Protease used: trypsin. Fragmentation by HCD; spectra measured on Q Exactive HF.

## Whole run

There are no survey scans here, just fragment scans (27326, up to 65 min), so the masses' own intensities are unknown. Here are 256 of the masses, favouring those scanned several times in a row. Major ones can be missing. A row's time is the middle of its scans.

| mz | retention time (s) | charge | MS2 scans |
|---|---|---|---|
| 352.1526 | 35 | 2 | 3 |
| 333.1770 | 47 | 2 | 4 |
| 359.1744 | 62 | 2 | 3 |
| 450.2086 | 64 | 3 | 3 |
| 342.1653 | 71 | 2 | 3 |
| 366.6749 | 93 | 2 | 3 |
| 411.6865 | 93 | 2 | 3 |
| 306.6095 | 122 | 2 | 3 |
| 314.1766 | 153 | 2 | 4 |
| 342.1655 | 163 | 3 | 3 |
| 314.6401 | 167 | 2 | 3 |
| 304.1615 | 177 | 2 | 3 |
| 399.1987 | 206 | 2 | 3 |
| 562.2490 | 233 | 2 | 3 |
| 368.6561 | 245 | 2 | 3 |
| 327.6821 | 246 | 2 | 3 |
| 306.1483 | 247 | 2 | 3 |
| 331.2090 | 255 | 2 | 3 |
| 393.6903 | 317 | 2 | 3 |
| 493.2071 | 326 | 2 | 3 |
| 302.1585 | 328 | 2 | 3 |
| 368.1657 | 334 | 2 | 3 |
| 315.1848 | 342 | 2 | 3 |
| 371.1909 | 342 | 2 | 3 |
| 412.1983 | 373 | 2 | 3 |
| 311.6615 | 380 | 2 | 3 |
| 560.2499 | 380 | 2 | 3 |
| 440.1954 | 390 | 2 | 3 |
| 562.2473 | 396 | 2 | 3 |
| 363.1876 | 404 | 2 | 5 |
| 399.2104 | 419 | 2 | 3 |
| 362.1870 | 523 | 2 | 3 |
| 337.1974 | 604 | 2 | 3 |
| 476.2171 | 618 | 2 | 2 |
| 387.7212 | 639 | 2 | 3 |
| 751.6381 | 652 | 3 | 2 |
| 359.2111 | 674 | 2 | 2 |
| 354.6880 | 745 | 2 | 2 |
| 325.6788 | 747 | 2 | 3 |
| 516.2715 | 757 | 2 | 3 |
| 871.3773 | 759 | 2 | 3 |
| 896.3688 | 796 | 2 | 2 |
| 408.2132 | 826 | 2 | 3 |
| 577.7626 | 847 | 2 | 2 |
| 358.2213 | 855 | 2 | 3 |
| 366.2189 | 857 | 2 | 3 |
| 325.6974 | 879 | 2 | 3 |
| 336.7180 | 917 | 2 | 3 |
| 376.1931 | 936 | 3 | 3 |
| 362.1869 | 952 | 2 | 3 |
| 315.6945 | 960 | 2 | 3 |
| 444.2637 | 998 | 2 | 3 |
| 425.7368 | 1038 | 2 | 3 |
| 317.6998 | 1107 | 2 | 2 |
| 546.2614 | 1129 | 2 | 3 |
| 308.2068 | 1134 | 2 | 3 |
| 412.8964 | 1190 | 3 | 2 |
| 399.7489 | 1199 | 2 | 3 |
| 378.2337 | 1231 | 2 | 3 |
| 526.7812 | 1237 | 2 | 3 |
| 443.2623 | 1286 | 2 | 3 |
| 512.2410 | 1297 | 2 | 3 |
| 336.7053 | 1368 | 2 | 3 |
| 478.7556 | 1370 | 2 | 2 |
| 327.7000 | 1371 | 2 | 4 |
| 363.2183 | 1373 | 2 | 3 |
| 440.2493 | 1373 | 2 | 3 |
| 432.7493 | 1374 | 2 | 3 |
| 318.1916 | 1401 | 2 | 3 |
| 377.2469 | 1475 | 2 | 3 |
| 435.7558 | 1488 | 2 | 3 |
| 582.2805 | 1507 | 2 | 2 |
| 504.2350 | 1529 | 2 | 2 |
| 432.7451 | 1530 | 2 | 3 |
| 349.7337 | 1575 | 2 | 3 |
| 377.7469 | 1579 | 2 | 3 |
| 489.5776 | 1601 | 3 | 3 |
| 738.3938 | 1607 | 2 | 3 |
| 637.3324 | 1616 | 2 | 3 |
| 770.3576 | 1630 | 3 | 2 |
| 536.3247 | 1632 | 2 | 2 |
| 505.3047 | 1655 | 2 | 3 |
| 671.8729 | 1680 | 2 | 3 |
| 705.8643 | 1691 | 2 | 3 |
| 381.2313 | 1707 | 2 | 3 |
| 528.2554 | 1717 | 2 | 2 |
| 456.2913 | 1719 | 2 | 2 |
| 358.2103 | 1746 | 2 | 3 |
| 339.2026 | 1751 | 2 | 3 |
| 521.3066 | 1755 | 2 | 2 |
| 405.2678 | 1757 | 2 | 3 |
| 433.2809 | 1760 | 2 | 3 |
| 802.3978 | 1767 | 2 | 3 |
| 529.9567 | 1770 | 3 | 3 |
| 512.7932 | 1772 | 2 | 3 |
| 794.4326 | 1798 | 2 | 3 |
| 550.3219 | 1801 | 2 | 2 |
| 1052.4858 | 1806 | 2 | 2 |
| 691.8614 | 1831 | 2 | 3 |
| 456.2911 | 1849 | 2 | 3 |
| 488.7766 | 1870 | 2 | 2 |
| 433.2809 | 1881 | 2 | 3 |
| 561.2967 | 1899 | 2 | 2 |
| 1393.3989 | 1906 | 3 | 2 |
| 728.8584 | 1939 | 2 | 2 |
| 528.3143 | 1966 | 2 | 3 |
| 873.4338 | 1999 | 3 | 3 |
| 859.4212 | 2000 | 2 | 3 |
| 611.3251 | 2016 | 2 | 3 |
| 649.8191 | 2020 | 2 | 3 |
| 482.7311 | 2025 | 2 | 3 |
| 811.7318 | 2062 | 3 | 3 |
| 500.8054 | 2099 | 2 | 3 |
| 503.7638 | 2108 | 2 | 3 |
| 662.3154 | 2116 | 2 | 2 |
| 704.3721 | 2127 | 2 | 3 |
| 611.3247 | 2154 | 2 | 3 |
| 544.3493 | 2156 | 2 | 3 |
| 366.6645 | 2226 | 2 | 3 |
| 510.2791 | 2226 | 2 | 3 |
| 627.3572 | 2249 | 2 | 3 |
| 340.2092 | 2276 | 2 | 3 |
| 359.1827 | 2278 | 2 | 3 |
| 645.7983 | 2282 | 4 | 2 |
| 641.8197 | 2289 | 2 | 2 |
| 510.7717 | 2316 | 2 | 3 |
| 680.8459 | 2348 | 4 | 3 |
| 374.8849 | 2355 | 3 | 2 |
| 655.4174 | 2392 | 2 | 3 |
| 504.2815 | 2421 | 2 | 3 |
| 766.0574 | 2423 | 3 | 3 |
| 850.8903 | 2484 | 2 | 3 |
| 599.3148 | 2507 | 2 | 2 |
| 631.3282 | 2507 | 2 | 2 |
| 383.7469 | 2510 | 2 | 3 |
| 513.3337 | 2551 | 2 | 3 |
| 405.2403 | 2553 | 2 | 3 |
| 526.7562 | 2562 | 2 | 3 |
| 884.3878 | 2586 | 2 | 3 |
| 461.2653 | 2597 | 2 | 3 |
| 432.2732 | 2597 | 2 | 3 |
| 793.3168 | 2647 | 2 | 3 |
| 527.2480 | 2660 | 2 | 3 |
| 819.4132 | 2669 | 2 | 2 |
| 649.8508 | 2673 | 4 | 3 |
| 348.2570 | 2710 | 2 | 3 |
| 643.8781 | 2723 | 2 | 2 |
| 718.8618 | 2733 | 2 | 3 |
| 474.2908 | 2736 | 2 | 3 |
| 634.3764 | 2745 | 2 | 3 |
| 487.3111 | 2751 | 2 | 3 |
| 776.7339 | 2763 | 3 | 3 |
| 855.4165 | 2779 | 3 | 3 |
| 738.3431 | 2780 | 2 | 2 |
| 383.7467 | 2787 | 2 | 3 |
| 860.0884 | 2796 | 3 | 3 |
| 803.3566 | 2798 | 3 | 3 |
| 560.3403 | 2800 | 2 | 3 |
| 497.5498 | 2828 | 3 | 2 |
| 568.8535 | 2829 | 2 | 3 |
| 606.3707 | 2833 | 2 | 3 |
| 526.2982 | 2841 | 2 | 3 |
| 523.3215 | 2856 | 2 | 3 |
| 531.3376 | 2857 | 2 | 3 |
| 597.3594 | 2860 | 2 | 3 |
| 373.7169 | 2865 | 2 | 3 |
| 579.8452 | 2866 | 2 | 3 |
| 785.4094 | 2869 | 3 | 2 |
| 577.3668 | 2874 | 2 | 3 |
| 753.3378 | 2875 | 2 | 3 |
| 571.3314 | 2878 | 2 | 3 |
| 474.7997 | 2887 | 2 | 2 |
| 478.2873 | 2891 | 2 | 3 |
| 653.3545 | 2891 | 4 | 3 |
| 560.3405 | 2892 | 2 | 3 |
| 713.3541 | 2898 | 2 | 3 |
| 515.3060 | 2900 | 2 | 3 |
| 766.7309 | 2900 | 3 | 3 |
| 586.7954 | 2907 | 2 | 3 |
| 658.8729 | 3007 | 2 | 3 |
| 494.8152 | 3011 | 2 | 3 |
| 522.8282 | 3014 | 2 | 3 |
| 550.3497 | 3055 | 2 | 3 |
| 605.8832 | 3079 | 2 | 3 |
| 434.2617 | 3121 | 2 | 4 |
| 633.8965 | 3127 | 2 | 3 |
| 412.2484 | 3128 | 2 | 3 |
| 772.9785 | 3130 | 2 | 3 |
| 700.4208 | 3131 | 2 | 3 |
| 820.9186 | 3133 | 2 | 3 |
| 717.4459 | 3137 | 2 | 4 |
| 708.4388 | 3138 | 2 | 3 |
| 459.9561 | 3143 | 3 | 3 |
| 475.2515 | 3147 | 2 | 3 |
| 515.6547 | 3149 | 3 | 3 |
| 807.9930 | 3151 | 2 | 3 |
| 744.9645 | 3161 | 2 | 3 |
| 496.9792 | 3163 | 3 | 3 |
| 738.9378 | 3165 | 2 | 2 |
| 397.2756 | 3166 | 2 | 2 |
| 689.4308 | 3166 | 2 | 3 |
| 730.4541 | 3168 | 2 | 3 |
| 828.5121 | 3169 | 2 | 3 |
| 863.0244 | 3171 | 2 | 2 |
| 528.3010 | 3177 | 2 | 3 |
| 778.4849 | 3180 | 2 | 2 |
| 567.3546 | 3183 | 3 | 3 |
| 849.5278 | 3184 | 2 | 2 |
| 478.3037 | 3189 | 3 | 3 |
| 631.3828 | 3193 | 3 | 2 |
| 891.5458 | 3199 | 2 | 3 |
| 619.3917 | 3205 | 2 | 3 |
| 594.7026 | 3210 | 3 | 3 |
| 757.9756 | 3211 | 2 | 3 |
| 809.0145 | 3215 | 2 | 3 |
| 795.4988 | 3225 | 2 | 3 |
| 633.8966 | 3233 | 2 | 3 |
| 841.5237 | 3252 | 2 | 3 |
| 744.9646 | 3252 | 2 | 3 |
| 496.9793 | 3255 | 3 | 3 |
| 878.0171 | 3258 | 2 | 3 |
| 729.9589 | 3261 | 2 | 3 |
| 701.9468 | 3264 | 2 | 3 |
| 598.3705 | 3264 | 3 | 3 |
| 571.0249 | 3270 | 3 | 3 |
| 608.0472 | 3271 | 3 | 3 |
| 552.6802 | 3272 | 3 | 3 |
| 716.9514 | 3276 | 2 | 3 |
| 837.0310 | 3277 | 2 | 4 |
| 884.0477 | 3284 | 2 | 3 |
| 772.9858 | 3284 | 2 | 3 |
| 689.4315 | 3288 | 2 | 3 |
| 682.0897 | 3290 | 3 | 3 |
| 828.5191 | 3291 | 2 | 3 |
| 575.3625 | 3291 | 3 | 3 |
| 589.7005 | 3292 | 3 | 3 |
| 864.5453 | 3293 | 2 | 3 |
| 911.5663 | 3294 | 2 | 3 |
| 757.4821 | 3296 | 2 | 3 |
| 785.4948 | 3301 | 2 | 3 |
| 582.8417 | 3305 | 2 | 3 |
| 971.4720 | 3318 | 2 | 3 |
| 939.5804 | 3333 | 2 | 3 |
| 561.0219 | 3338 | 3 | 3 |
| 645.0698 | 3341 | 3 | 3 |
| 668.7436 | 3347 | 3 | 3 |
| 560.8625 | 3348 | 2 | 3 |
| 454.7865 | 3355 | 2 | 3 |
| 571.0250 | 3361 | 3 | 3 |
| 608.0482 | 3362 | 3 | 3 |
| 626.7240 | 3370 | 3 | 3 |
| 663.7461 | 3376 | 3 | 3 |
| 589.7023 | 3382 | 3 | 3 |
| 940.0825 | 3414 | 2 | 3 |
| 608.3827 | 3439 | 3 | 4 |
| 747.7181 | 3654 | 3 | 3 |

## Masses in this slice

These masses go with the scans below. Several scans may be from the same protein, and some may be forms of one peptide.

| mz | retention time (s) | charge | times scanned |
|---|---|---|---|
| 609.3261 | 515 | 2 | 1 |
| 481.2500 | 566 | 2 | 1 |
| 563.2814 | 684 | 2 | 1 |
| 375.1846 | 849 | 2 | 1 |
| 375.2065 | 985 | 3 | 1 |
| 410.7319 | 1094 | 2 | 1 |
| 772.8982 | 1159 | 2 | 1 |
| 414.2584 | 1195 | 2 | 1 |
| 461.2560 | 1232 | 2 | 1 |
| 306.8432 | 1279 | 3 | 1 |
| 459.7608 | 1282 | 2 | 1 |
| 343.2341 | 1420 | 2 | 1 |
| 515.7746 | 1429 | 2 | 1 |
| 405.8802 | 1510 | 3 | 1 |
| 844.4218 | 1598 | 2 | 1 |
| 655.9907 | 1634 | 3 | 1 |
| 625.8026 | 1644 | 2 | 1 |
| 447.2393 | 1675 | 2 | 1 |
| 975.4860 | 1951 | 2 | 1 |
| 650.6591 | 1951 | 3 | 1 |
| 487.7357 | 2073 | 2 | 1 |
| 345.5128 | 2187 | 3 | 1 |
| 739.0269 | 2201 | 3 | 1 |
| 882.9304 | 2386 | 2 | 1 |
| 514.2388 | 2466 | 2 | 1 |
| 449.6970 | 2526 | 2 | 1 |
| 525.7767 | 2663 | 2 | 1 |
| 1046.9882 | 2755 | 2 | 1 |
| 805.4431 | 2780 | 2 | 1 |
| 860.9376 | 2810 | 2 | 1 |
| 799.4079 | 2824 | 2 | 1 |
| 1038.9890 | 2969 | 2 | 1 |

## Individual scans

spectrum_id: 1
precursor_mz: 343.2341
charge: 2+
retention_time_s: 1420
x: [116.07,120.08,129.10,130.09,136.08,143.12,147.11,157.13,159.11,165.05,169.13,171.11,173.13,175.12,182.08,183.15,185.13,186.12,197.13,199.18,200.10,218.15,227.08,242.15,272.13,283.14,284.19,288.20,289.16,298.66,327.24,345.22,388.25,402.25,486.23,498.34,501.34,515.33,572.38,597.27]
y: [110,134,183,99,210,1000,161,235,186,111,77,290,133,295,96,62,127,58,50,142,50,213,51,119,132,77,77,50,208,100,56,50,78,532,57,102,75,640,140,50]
Putative peptide: LALGLAK - 75% or IALGIAK - 20%
Assignments (best match): a2 157.13 | y2 218.15 | y1-H2O 129.10 | y1 147.11 | y6 572.38 | b2 185.13 | y1-NH3 130.09 | y4 388.25 | y5 501.34

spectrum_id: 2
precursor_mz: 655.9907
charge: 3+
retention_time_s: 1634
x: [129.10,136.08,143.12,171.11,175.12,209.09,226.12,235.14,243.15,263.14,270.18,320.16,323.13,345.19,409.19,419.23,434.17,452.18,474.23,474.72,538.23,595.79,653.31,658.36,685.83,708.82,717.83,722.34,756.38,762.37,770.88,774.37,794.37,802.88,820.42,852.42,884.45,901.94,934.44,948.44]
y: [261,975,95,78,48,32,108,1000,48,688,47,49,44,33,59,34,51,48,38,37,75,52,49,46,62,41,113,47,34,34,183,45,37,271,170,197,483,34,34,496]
Putative peptide: VYVGIEDNKPEAIESM[Oxidation]R - 99%
Assignments: a2 235.14 | imm Y 136.08 | b2 263.14 | y8 948.44 | y8-CH4SO 884.45 | y14 2+ 802.88 | y15 2+ 852.42 | b14-NH3 2+ 770.88 | y15-CH4SO 2+ 820.42 | y12 2+ 717.83 | GI-CO internal 143.12 | GI internal 171.11 | y4 538.23 | y12-CH4SO 2+ 685.83 | y3 409.19 | y10 2+ 595.79 | y11 2+ 653.31 | YVG internal 320.16 | y1 175.12 | NK internal 243.15 | y6 722.34 | VGI internal 270.18 | y13 2+ 774.37 | y12-H2O 2+ 708.82 | y4-CH4SO 474.23 | y14-NH3 2+ 794.37 | y8 2+ 474.72 | b4 419.23 | y3-CH4SO 345.19

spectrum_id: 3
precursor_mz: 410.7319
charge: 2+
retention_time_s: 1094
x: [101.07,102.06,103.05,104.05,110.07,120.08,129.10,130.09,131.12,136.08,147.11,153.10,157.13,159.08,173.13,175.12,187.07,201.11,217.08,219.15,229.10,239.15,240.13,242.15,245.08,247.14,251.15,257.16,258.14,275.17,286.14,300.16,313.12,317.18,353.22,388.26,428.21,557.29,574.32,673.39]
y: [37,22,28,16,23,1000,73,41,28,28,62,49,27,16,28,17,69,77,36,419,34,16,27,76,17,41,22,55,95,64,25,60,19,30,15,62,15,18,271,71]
Putative peptide: FVGELQK - 99%
Assignments: imm F 120.08 | a2 219.15 | y5 574.32 | y2-NH3 258.14 | LQ internal 242.15 | y1-H2O 129.10 | y6 673.39 | GE internal 187.07 | y2 275.17 | y3 388.26 | y1 147.11 | GEL internal 300.16 | y2-H2O 257.16 | y1-NH3 130.09 | b2 247.14 | imm Q 101.07 | VGE internal 286.14 | imm E 102.06 | y5-NH3 557.29 | GE-CO internal 159.08 | GELQ internal 428.21

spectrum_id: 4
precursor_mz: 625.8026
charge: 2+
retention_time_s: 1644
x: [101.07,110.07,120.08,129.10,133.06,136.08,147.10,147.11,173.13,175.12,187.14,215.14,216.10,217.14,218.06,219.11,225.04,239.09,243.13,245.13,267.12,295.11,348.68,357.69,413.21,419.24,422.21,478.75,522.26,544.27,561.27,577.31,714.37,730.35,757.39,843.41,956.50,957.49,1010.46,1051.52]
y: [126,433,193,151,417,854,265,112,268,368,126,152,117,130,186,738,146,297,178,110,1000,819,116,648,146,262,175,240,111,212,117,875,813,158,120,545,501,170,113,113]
Putative peptide: YMLEHGTPFR - 99%
Assignments: a2 267.12 | y5 577.31 | imm Y 136.08 | b2 295.11 | y6 714.37 | y6 2+ 357.69 | y7 843.41 | y8 956.50 | imm H 110.07 | y1 175.12 | y3 419.24 | y8 2+ 478.75 | y9 2+ 544.27 | imm F 120.08 | LE internal 243.13 | y7 2+ 422.21 | LE-CO internal 215.14 | y7-H2O 2+ 413.21 | ML-CO internal 217.14 | y6-H2O 2+ 348.68 | ML internal 245.13

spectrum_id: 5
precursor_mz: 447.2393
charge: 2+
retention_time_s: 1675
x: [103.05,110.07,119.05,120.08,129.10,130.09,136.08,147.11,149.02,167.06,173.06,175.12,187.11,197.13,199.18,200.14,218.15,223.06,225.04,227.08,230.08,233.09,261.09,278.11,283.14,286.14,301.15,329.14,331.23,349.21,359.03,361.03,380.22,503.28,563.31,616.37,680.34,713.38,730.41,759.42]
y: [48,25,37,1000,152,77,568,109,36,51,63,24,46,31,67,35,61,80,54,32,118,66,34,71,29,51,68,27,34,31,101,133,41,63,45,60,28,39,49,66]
Putative peptide: YNIGDIAK - 95%
Assignments: imm Y 136.08 | y1-H2O 129.10 | y1 147.11 | y1-NH3 130.09 | b2 278.11 | y5 503.28 | y2 218.15 | y6 616.37 | IGD internal 286.14 | y7 730.41 | y7-NH3 713.38 | y2-H2O 200.14 | b2-NH3 261.09 | y3 331.23

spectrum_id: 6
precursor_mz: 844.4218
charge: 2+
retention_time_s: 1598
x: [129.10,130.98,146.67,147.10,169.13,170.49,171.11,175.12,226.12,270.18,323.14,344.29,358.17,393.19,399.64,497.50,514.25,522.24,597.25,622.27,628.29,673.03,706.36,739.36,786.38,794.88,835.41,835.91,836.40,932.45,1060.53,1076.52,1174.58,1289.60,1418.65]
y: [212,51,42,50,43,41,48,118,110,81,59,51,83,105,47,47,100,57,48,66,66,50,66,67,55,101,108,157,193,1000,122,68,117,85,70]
Putative peptide: VGIEDNKPEAIESMR - 99%
Assignments: y8 932.45 | a2 129.10 | b8-NH3 836.40 | precursor-NH3 2+ 835.91 | y9 1060.53 | y1 175.12 | y10 1174.58 | y7 835.41 | y3 393.19 | y14 2+ 794.88 | b5 514.25 | y11 1289.60 | b3 270.18 | y12 1418.65 | b7-NH3 739.36 | b6 628.29 | y6 706.36 | y4 522.24 | y14-NH3 2+ 786.38 | GI internal 171.11

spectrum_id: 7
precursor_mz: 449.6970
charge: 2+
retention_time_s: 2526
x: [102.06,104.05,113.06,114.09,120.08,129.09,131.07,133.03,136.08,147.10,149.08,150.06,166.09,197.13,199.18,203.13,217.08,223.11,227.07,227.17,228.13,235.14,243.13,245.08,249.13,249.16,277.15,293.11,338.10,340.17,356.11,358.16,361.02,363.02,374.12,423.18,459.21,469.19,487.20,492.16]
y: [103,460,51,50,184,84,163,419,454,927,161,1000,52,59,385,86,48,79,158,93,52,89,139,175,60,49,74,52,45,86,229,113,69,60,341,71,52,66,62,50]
Putative peptide: EDELYVM - 98%
Assignments: y1 150.06 | imm M 104.05 | imm Y 136.08 | b3 374.12 | b3-H2O 356.11 | b2 245.08 | b2-H2O 227.07 | EL internal 243.13 | DEL internal 358.16 | a1 102.06 | LY internal 277.15 | b4-H2O 469.19 | b4 487.20 | y2 249.13 | a4 459.21 | a2 217.08

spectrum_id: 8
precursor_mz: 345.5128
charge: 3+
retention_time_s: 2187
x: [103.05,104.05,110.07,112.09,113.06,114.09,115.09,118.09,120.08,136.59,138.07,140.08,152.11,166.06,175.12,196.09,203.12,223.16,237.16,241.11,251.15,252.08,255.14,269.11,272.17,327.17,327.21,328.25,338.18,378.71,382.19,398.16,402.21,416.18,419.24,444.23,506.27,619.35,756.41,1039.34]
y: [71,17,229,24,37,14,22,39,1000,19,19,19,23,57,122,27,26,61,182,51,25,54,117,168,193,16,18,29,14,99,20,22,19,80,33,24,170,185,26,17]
Putative peptide: FMHISFPR - 99%
Assignments: imm F 120.08 | imm H 110.07 | y2 272.17 | y5 619.35 | y4 506.27 | MH internal 269.11 | y1 175.12 | y2-NH3 255.14 | y6 2+ 378.71 | b3 416.18 | HI-CO internal 223.16 | MH-CO internal 241.11 | y3 419.24 | y6 756.41 | HI internal 251.15 | y7 2+ 444.23 | imm R-NH3 112.09 | b3-H2O 398.16 | b6 2+ 382.19 | y2 2+ 136.59 | y3-NH3 402.21 | imm M 104.05 | HIS internal 338.18

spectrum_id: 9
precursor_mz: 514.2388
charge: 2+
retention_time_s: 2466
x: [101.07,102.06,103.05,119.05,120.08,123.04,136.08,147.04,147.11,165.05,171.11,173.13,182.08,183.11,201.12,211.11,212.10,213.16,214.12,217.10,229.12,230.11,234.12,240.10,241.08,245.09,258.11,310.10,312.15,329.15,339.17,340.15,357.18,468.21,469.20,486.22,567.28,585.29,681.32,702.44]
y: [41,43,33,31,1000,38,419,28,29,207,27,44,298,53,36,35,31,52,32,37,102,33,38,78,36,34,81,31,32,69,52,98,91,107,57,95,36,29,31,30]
Putative peptide: QEVEVNFY - 99%
Assignments: imm F 120.08 | imm Y 136.08 | y1 182.08 | b4-H2O 468.21 | EV internal 229.12 | b3-NH3 340.15 | b4 486.22 | b3 357.18 | b2 258.11 | b2-H2O 240.10 | y2 329.15 | b4-NH3 469.20 | b3-H2O 339.17 | imm E 102.06 | a1 101.07 | b5-H2O 567.28 | b2-NH3 241.08 | EV-CO internal 201.12 | EV-H2O internal 211.11 | a2 230.11 | VN internal 214.12 | b6-H2O 681.32 | b5 585.29

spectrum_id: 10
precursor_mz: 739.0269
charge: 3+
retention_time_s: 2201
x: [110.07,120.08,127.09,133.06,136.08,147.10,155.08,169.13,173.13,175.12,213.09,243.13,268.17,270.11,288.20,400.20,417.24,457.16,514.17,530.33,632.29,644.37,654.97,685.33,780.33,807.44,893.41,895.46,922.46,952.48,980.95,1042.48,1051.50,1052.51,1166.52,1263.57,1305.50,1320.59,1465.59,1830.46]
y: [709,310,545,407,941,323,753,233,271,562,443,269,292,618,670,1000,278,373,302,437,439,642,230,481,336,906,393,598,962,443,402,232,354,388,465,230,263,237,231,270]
Putative peptide: VYHPSTPIGPDEDYNLEIR - 99%
Assignments: b3 400.20 | y7 922.46 | imm Y 136.08 | y6 807.44 | GP internal 155.08 | imm H 110.07 | y2 288.20 | y5 644.37 | GPD internal 270.11 | b8 895.46 | y1 175.12 | GP-CO internal 127.09 | b6 685.33 | y9 1166.52 | PD internal 213.09 | b9 952.48 | y10 2+ 632.29 | y4 530.33 | y8 isotope 1052.51 | PDED internal 457.16 | y8 1051.50 | PIG internal 268.17 | y3 417.24 | LE internal 243.13 | y11 1320.59 | y10 1263.57

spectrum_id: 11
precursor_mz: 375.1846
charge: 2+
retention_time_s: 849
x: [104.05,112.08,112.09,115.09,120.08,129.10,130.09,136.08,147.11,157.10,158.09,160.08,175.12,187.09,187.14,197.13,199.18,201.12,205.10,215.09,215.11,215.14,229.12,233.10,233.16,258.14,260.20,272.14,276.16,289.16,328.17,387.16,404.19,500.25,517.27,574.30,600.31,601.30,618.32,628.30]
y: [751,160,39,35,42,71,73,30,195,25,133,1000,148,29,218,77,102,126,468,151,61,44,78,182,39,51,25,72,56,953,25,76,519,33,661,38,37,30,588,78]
Putative peptide: MTLDGGR - 99%
Assignments: y3 289.16 | imm M 104.05 | y5 517.27 | y6 618.32 | y4 404.19 | a2 205.10 | TL-CO internal 187.14 | b2 233.10 | b2-H2O 215.09 | y1 175.12 | y1-NH3 158.09 | LD-CO internal 201.12 | LD internal 229.12 | TL-H2O internal 197.13 | y4-NH3 387.16 | y3-NH3 272.14 | y2-NH3 215.11 | TL internal 215.14 | imm R-NH3 112.09 | y6-H2O 600.31 | y5-NH3 500.25 | b3-H2O 328.17

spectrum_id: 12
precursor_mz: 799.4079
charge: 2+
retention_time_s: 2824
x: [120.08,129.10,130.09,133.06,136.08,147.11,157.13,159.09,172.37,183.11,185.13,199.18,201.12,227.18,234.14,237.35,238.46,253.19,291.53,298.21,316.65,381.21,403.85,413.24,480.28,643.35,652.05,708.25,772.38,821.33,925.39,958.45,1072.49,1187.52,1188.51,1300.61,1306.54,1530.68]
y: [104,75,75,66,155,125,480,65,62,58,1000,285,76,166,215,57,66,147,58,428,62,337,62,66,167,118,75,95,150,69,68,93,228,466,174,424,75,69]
Putative peptide: LAILDNGEEYVFSK - 99%
Assignments: b2 185.13 | a2 157.13 | y10 1187.52 | b3 298.21 | y11 1300.61 | y3 381.21 | IL-CO internal 199.18 | y9 1072.49 | y2 234.14 | y4 480.28 | IL internal 227.18 | imm Y 136.08 | y6 772.38 | y1 147.11 | y5 643.35 | imm F 120.08 | y8 958.45 | y1-NH3 130.09 | y1-H2O 129.10

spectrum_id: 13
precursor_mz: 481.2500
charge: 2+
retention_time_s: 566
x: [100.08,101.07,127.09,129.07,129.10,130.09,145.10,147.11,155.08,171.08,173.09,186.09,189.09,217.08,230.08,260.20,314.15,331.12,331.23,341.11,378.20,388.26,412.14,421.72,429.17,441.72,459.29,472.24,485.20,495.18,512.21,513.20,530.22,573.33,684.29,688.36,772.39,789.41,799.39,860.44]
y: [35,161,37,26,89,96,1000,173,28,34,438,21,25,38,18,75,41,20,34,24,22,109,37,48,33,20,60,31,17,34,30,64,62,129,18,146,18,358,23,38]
Putative peptide: TATDNAGAIK - 99%
Assignments: a2 145.10 | b2 173.09 | y8 789.41 | y1 147.11 | AG-CO internal 101.07 | y7 688.36 | y6 573.33 | y4 388.26 | y1-NH3 130.09 | y1-H2O 129.10 | y2 260.20 | y5 459.29 | y9-H2O 2+ 421.72 | NAGA internal 314.15 | TD internal 217.08 | y9 860.44 | y3 331.23 | precursor-H2O 2+ 472.24 | b2-H2O 155.08 | AG internal 129.07 | TD-CO internal 189.09 | NA internal 186.09 | TDN internal 331.12 | b8-H2O 684.29 | y8-NH3 772.39 | DN internal 230.08 | b5-H2O 485.20

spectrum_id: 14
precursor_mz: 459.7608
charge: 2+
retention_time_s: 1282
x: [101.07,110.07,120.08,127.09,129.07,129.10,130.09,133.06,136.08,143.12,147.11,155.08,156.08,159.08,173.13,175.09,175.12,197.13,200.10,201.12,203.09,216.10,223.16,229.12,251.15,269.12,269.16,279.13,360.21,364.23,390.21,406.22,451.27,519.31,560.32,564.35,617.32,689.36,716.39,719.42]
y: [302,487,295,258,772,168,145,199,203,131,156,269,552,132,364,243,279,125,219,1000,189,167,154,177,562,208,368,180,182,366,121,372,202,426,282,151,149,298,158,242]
Putative peptide: AGASIIHLH - 99%
Assignments: b2 129.07 | y2-H2O 251.15 | y1 156.08 | imm H 110.07 | y4 519.31 | y3 406.22 | y2 269.16 | IIH internal 364.23 | a2 101.07 | y6 719.42 | b3 200.10 | b4-H2O 269.12 | SIIH internal 451.27 | y6 2+ 360.21 | GAS internal 216.10

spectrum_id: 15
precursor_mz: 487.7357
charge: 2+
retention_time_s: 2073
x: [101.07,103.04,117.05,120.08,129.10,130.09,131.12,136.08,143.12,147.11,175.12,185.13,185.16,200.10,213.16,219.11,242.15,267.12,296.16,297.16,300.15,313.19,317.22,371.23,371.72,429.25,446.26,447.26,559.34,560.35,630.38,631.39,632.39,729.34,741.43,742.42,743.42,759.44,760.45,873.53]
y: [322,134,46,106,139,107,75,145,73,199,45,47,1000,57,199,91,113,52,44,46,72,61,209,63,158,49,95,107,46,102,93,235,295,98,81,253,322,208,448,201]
Putative peptide: YMEIFSGK - 60%
Assignments: y1 147.11 | imm Y 136.08 | y1-H2O 129.10 | y1-NH3 130.09 | imm F 120.08 | a2 267.12

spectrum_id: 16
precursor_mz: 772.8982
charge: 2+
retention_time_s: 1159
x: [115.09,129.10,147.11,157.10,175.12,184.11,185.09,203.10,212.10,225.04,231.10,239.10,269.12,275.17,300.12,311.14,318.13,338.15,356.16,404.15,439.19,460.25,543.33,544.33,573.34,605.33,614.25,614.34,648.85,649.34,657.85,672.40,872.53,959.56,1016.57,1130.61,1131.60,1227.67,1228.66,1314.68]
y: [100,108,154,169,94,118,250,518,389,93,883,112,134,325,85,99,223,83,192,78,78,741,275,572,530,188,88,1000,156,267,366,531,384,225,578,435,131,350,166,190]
Putative peptide: TESPNGSTVVIGQGAK - 99%
Assignments: y13 2+ 614.34 | b2 231.10 | y5 460.25 | y11 1016.57 | y7 672.40 | y6 573.34 | a2 203.10 | y12 1130.61 | PN internal 212.10 | y9 872.53 | y14 2+ 657.85 | y13 1227.67 | y3 275.17 | y14-NH3 2+ 649.34 | SP internal 185.09 | y10 959.56 | b3 318.13 | SPNG internal 356.16 | y14 1314.68 | y13-H2O 2+ 605.33 | SP-CO internal 157.10 | y14-H2O 2+ 648.85 | y1 147.11 | PNG internal 269.12 | PN-CO internal 184.11 | y1-H2O 129.10 | b3-H2O 300.12

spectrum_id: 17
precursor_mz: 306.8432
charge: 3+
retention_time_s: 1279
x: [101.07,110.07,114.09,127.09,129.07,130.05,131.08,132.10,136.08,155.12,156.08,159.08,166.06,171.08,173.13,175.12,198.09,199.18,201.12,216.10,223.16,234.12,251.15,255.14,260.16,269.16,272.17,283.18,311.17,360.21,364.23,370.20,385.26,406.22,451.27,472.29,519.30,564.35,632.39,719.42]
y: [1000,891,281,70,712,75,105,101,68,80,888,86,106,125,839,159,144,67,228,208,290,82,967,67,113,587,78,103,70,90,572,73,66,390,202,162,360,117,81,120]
Same neutral mass as scan 14, in a different charge state and at about the same time. The peaks in common include scan 14's b2, y1, y2, y3, y4, y6 and y6 2+.
Putative peptide: AGASIIHLH - 99%
Assignments: a2 101.07 | y2-H2O 251.15 | imm H 110.07 | y1 156.08 | SI-CO internal 173.13 | b2 129.07 | y2 269.16 | IIH internal 364.23 | y3 406.22 | y4 519.30 | SI internal 201.12 | GAS internal 216.10 | SIIH internal 451.27 | GAS-H2O internal 198.09 | y6 719.42 | y4 2+ 260.16 | AS-CO internal 131.08 | y6 2+ 360.21 | AS internal 159.08 | y5 632.39

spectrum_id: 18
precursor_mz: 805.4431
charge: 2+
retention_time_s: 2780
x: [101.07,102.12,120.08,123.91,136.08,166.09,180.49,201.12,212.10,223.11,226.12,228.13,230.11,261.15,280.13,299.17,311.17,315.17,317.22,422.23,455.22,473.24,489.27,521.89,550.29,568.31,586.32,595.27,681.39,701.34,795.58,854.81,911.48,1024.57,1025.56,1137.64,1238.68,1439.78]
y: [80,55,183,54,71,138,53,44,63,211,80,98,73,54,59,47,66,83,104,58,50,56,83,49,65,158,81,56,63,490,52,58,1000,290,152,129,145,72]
Putative peptide: GSVQTLLPLPDGDGIK - 90%
Assignments: y9 911.48 | y7 701.34 | y10 1024.57 | b6-H2O 568.31 | y12 1238.68 | y11 1137.64 | y3 317.22 | VQ internal 228.13 | y5 489.27 | SVQ internal 315.17 | b6 586.32 | imm Q 101.07 | b3-H2O 226.12 | QT internal 230.11 | QT-H2O internal 212.10 | b7-H2O 681.39 | PLPDGD internal 595.27 | b5 473.24 | b5-H2O 455.22

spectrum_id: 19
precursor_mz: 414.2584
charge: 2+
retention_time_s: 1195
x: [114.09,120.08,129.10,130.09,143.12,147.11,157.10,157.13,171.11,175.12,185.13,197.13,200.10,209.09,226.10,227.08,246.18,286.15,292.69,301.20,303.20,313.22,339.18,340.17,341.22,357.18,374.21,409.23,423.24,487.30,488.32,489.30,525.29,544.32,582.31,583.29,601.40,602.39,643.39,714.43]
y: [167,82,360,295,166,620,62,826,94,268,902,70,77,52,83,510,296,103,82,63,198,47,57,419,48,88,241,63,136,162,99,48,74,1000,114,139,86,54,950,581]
Putative peptide: IAVGIAQR - 99%
Assignments: y5 544.32 | y6 643.39 | b2 185.13 | a2 157.13 | y7 714.43 | VG-CO internal 129.10 | y1 175.12 | y3 374.21 | AV-CO internal 143.12 | y4 487.30 | y2-NH3 286.15 | AV internal 171.11 | y3-NH3 357.18 | AQ internal 200.10 | VG internal 157.10 | b4 341.22 | a4 313.22

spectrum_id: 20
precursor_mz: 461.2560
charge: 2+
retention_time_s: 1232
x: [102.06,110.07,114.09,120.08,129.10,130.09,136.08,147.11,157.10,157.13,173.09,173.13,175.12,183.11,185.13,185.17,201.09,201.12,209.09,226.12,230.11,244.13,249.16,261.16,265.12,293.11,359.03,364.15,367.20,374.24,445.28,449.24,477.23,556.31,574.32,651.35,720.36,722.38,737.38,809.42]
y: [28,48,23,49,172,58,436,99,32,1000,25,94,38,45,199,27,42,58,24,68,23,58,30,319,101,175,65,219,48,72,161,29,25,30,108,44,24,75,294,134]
Putative peptide: AIYEAINK - 99%
Assignments: a2 157.13 | imm Y 136.08 | y2 261.16 | y6 737.38 | YEA internal 364.15 | b2 185.13 | YE internal 293.11 | y1-H2O 129.10 | y4 445.28 | y5 574.32 | YE-CO internal 265.12 | y1 147.11 | y3 374.24 | y1-NH3 130.09 | y2-NH3 244.13 | EA internal 201.09 | y5-H2O 556.31 | a4 449.24 | imm E 102.06 | b4 477.23 | EA-CO internal 173.09 | y6-NH3 720.36

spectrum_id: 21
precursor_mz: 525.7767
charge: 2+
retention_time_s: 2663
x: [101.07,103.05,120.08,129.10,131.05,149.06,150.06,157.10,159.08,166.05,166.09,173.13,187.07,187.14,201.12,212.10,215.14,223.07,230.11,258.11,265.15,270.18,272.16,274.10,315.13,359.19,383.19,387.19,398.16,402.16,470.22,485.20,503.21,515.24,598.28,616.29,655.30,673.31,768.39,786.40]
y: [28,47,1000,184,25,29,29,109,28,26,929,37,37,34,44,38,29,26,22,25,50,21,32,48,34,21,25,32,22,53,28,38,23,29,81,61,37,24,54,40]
Putative peptide: LSGEQTIGVF - 98%
Assignments: imm F 120.08 | y1 166.09 | GV-CO internal 129.10 | GV internal 157.10 | b6-H2O 598.28 | b6 616.29 | b8-H2O 768.39 | SGEQ internal 402.16 | y2 265.15 | SGE internal 274.10 | b2 201.12 | b8 786.40 | QT-H2O internal 212.10 | GE internal 187.07 | a2 173.13 | TI-CO internal 187.14 | GEQ internal 315.13 | TIG internal 272.16 | b4 387.19 | TI internal 215.14 | b5 515.24 | imm Q 101.07 | GE-CO internal 159.08 | EQ internal 258.11 | QT internal 230.11 | a4 359.19 | IGV internal 270.18

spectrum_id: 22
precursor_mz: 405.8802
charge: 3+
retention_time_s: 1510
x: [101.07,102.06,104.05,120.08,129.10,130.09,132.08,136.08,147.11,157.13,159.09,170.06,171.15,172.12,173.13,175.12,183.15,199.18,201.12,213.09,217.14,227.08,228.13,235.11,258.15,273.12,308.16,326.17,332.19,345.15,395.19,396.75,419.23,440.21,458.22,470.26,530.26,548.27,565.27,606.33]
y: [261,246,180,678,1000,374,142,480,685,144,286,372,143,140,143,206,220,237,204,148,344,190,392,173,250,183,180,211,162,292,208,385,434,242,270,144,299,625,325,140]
Putative peptide: ETLNPLESGQK - 99%
Assignments: y1-H2O 129.10 | y1 147.11 | y5 548.27 | y4 419.23 | y1-NH3 130.09 | y5-H2O 530.26 | b4 458.22 | imm Q 101.07 | y2-NH3 258.15 | a1 102.06 | b4-H2O 440.21 | b3-H2O 326.17 | SGQ internal 273.12 | y3 332.19 | b2-H2O 213.09

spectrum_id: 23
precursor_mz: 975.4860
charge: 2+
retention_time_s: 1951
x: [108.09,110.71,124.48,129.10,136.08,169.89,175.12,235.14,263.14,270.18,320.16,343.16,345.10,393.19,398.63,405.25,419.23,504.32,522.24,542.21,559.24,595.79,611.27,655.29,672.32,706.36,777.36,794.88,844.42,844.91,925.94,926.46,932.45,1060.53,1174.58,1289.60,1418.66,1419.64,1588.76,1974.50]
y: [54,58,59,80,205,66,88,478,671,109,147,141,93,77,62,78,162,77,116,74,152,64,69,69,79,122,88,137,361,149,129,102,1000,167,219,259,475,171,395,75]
Compared with scan 2, this peptide measures about 15.99 Da lighter. The peaks in common include that scan's b2, b4 and y1. Moved by the same mass, divided by the ion's charge: that scan's y3 to 393.19, y4 to 522.24, y6 to 706.36, y8 to 932.45, y14 2+ to 794.88.
Putative peptide: VYVGIEDNKPEAIESMR - 99%
Assignments: y8 932.45 | b2 263.14 | a2 235.14 | y12 1418.66 | y14 1588.76 | y15 2+ 844.42 | y11 1289.60 | y10 1174.58 | imm Y 136.08 | b4 419.23 | YVG internal 320.16 | y14 2+ 794.88 | y16 2+ 925.94 | y6 706.36 | y4 522.24 | VGI internal 270.18 | y1 175.12 | y3 393.19

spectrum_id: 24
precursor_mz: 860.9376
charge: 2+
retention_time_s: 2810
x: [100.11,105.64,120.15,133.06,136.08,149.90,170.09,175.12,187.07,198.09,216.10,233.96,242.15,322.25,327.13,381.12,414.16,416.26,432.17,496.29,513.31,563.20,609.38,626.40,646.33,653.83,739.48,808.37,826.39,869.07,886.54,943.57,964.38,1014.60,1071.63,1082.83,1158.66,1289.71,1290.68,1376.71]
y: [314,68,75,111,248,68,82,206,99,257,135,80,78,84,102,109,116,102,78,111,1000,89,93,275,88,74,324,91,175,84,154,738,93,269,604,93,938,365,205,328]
Putative peptide: GGTESMSGAGFILPGAIR - 99%
Assignments: y5 513.31 | y12 1158.66 | y9 943.57 | y11 1071.63 | y13 1289.71 | y7 739.48 | y6 626.40 | y10 1014.60 | b3-H2O 198.09 | y1 175.12 | y8 886.54 | b3 216.10 | b5-H2O 414.16 | y5-NH3 496.29 | b4-H2O 327.13 | y4 416.26 | b11-H2O 964.38 | y6-NH3 609.38 | b5 432.17 | GAI internal 242.15

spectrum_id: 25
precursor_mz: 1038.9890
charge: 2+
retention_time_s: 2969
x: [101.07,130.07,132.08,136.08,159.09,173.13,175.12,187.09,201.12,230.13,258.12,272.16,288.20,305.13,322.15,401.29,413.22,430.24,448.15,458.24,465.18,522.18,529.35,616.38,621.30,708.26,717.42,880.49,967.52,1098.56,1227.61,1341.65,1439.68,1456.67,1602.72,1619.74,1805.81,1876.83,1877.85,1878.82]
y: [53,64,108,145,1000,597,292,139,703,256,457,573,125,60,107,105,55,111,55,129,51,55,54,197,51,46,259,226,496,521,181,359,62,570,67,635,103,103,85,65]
Putative peptide: TVAWYDNEMSYTSQLIR - 99%
Assignments: imm W 159.09 | b2 201.12 | y13 1619.74 | a2 173.13 | b3 272.16 | y12 1456.67 | y9 1098.56 | y8 967.52 | AW internal 258.12 | y11 1341.65 | y1 175.12 | y6 717.42 | AW-CO internal 230.13 | y7 880.49 | y5 616.38 | y10 1227.61 | imm Y 136.08 | b4 458.24 | y2 288.20 | a4 430.24 | y3 401.29 | y14 1805.81 | y13-NH3 1602.72 | YDNE internal 522.18 | y4 529.35 | imm Q 101.07 | b5 621.30 | WYD internal 465.18

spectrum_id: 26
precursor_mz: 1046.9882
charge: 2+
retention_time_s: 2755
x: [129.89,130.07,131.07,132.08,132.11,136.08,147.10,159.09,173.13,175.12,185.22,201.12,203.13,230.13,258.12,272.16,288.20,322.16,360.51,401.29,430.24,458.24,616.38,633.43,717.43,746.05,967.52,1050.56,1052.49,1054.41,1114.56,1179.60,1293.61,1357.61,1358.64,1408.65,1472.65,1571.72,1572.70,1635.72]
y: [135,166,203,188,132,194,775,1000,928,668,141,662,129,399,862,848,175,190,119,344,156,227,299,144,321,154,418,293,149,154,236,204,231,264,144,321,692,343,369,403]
Against scan 25, this peptide measures about 16.00 Da heavier. Shared peaks include scan 25's b3, b4, y1, y2, y3, y5, y6 and y8. Shifted by that mass: scan 25's y9 to 1114.56, y12 to 1472.65, y13 to 1635.72.
Putative peptide: TVAWYDNEM[Oxidation]SYTSQLIR - 99%
Assignments: imm W 159.09 | a2 173.13 | AW internal 258.12 | b3 272.16 | y12 1472.65 | y1 175.12 | b2 201.12 | y8 967.52 | y13 1635.72 | AW-CO internal 230.13 | y3 401.29 | y6 717.43 | y5 616.38 | y9-CH4SO 1050.56 | y9 1114.56 | b4 458.24 | y10-CH4SO 1179.60 | imm Y 136.08 | y2 288.20 | a4 430.24

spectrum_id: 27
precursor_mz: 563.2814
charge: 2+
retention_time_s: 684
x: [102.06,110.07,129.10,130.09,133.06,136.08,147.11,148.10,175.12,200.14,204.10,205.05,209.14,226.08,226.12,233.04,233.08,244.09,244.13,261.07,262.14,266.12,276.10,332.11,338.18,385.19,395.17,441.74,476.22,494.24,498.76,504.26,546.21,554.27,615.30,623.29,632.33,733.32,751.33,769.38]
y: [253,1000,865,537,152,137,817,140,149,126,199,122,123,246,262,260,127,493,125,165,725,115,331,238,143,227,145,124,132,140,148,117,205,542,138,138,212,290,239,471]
Putative peptide: ENLHQEIDK - 99%
Assignments: imm H 110.07 | y1-H2O 129.10 | y1 147.11 | y2 262.14 | precursor-H2O 2+ 554.27 | y1-NH3 130.09 | b2 244.09 | y6 769.38 | b6-H2O 733.32 | a1 102.06 | b2-H2O 226.08 | b6 751.33 | y6 2+ 385.19 | y5 632.33 | y8 2+ 498.76 | HQE internal 395.17 | b4 494.24 | y5-NH3 615.30 | b4-H2O 476.22 | y2-H2O 244.13 | y7 2+ 441.74 | HQ internal 266.12

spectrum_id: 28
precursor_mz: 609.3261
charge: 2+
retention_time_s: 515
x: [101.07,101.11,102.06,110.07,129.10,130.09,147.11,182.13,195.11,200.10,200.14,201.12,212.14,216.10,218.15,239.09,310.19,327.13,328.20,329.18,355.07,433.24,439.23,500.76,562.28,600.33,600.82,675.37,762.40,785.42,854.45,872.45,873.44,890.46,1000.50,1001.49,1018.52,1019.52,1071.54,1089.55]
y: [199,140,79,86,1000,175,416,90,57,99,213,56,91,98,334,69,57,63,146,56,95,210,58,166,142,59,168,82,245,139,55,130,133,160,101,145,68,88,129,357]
Putative peptide: KAQQSLESQAK - 99%
Assignments: y1-H2O 129.10 | y1 147.11 | y10 1089.55 | y2 218.15 | y7 762.40 | b2 200.14 | y4 433.24 | imm Q 101.07 | y1-NH3 130.09 | precursor-NH3 2+ 600.82 | b9 2+ 500.76 | y8 890.46 | b3 328.20 | y9-NH3 1001.49 | y5 562.28 | a1 101.11 | b7 785.42 | y8-NH3 873.44 | b8 872.45 | b10 1071.54 | b9 1000.50 | AQ internal 200.10 | QS internal 216.10 | b2-H2O 182.13 | y6 675.37 | imm E 102.06 | y9 1018.52 | precursor-H2O 2+ 600.33 | b4-NH3 439.23 | b3-H2O 310.19 | y2-NH3 201.12 | y3-NH3 329.18

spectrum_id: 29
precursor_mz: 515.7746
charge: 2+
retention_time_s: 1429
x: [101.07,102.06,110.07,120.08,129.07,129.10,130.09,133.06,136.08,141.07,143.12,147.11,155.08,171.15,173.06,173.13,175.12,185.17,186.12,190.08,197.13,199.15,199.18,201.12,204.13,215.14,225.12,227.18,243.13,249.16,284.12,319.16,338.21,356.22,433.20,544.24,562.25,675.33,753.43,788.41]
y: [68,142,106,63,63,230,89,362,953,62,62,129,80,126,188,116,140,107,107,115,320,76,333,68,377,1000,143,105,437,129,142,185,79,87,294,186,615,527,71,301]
Putative peptide: ELLIENDGK - 99%
Assignments: a2 215.14 | y5 562.25 | y6 675.33 | b2 243.13 | y2 204.13 | LL-CO internal 199.18 | y7 788.41 | y4 433.20 | y1-H2O 129.10 | DG internal 173.06 | y5-H2O 544.24 | y3 319.16 | b2-H2O 225.12 | a1 102.06 | y1 147.11 | y2-H2O 186.12 | LL internal 227.18 | y1-NH3 130.09 | b3 356.22 | b3-H2O 338.21

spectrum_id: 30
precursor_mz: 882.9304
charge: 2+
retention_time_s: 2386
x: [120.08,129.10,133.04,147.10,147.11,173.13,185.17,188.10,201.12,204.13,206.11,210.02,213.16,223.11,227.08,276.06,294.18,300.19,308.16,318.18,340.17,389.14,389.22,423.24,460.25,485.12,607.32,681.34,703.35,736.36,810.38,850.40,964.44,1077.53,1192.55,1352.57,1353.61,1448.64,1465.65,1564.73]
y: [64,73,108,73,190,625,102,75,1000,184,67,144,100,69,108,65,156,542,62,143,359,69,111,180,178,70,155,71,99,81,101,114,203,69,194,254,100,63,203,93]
Putative peptide: TVVLC[Carbamidomethyl]DINNEFAANGK - 99%
Assignments: b2 201.12 | a2 173.13 | b3 300.19 | y12 1352.57 | y9 964.44 | y13 1465.65 | y11 1192.55 | y1 147.11 | y2 204.13 | y5 460.25 | y6 607.32 | y3 318.18 | y8 850.40 | y4 389.22 | imm C(cam) 133.04 | VL-CO internal 185.17 | VL internal 213.16 | y14 1564.73 | y7 736.36 | y1-H2O 129.10 | y10 1077.53 | C[Carbamidomethyl]D internal 276.06 | imm F 120.08 | y13-NH3 1448.64

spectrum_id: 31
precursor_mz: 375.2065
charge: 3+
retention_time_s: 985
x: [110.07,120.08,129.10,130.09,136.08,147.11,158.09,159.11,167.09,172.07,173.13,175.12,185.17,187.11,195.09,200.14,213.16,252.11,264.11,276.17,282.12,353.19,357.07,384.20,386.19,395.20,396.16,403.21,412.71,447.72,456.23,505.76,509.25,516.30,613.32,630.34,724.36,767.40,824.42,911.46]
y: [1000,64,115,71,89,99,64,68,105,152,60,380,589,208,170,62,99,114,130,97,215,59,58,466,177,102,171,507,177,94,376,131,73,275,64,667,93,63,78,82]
Putative peptide: IVSGHNLPMR - 99%
Assignments: imm H 110.07 | y5 630.34 | a2 185.17 | y3 403.21 | y6 2+ 384.20 | y1 175.12 | y8 2+ 456.23 | y4 516.30 | SGH internal 282.12 | VS internal 187.11 | y3-NH3 386.19 | y7 2+ 412.71 | SGHN internal 396.16 | GH internal 195.09 | y9 2+ 505.76 | SGH-H2O internal 264.11 | HN internal 252.11 | GH-CO internal 167.09 | b2 213.16 | y8-NH3 2+ 447.72 | y8 911.46 | y7 824.42 | VS-CO internal 159.11 | y5-NH3 613.32 | y1-NH3 158.09 | y6 767.40

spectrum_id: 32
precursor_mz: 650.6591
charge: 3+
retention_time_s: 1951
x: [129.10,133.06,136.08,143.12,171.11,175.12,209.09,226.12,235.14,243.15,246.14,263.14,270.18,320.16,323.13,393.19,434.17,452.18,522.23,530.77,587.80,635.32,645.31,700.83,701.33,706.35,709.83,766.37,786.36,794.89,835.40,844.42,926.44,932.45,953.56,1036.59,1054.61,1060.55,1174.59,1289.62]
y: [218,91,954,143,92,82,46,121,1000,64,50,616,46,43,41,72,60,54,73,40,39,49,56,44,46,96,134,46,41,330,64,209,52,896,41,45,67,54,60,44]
Same neutral mass as scan 23, in a different charge state and at about the same time. Shared peaks include that scan's y3, y4, y6, y8, y10, y11, y14 2+ and y15 2+.
Putative peptide: VYVGIEDNKPEAIESMR - 99%
Assignments: a2 235.14 | imm Y 136.08 | y8 932.45 | b2 263.14 | y14 2+ 794.89 | y15 2+ 844.42 | GI-CO internal 143.12 | y12 2+ 709.83 | y6 706.35 | GI internal 171.11 | y1 175.12 | y4 522.23 | y3 393.19 | y7 835.40 | NK internal 243.15 | y10 1174.59 | y11 2+ 645.31 | y9 1060.55 | y5 635.32 | y13 2+ 766.37 | VGI internal 270.18 | y12-NH3 2+ 701.33 | y11 1289.62 | y12-H2O 2+ 700.83 | YVG internal 320.16 | y9 2+ 530.77 | y10 2+ 587.80

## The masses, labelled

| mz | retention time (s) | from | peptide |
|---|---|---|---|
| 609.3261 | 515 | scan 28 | KAQQSLESQAK |
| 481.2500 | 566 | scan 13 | TATDNAGAIK |
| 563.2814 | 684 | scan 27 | ENLHQEIDK |
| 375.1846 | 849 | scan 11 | MTLDGGR |
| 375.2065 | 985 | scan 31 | IVSGHNLPMR |
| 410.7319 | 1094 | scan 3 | FVGELQK |
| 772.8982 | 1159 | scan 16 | TESPNGSTVVIGQGAK |
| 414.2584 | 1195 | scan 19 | IAVGIAQR |
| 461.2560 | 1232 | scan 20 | AIYEAINK |
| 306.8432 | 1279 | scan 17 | AGASIIHLH |
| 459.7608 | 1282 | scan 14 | AGASIIHLH |
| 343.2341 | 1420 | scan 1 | LALGLAK (I or L uncertain) |
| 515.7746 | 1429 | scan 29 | ELLIENDGK |
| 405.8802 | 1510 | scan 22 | ETLNPLESGQK |
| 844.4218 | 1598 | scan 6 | VGIEDNKPEAIESMR |
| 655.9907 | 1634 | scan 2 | VYVGIEDNKPEAIESM[Oxidation]R |
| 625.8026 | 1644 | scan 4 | YMLEHGTPFR |
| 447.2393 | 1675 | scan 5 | YNIGDIAK |
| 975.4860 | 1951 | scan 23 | VYVGIEDNKPEAIESMR |
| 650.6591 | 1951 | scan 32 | VYVGIEDNKPEAIESMR |
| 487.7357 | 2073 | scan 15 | YMEIFSGK (uncertain) |
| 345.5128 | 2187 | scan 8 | FMHISFPR |
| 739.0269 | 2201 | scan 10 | VYHPSTPIGPDEDYNLEIR |
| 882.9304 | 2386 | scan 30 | TVVLC[Carbamidomethyl]DINNEFAANGK |
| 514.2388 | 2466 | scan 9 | QEVEVNFY |
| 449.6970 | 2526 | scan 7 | EDELYVM |
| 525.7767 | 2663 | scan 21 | LSGEQTIGVF |
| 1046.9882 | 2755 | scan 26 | TVAWYDNEM[Oxidation]SYTSQLIR |
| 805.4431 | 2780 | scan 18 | GSVQTLLPLPDGDGIK |
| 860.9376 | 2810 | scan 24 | GGTESMSGAGFILPGAIR |
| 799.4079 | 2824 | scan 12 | LAILDNGEEYVFSK |
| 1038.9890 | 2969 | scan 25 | TVAWYDNEMSYTSQLIR |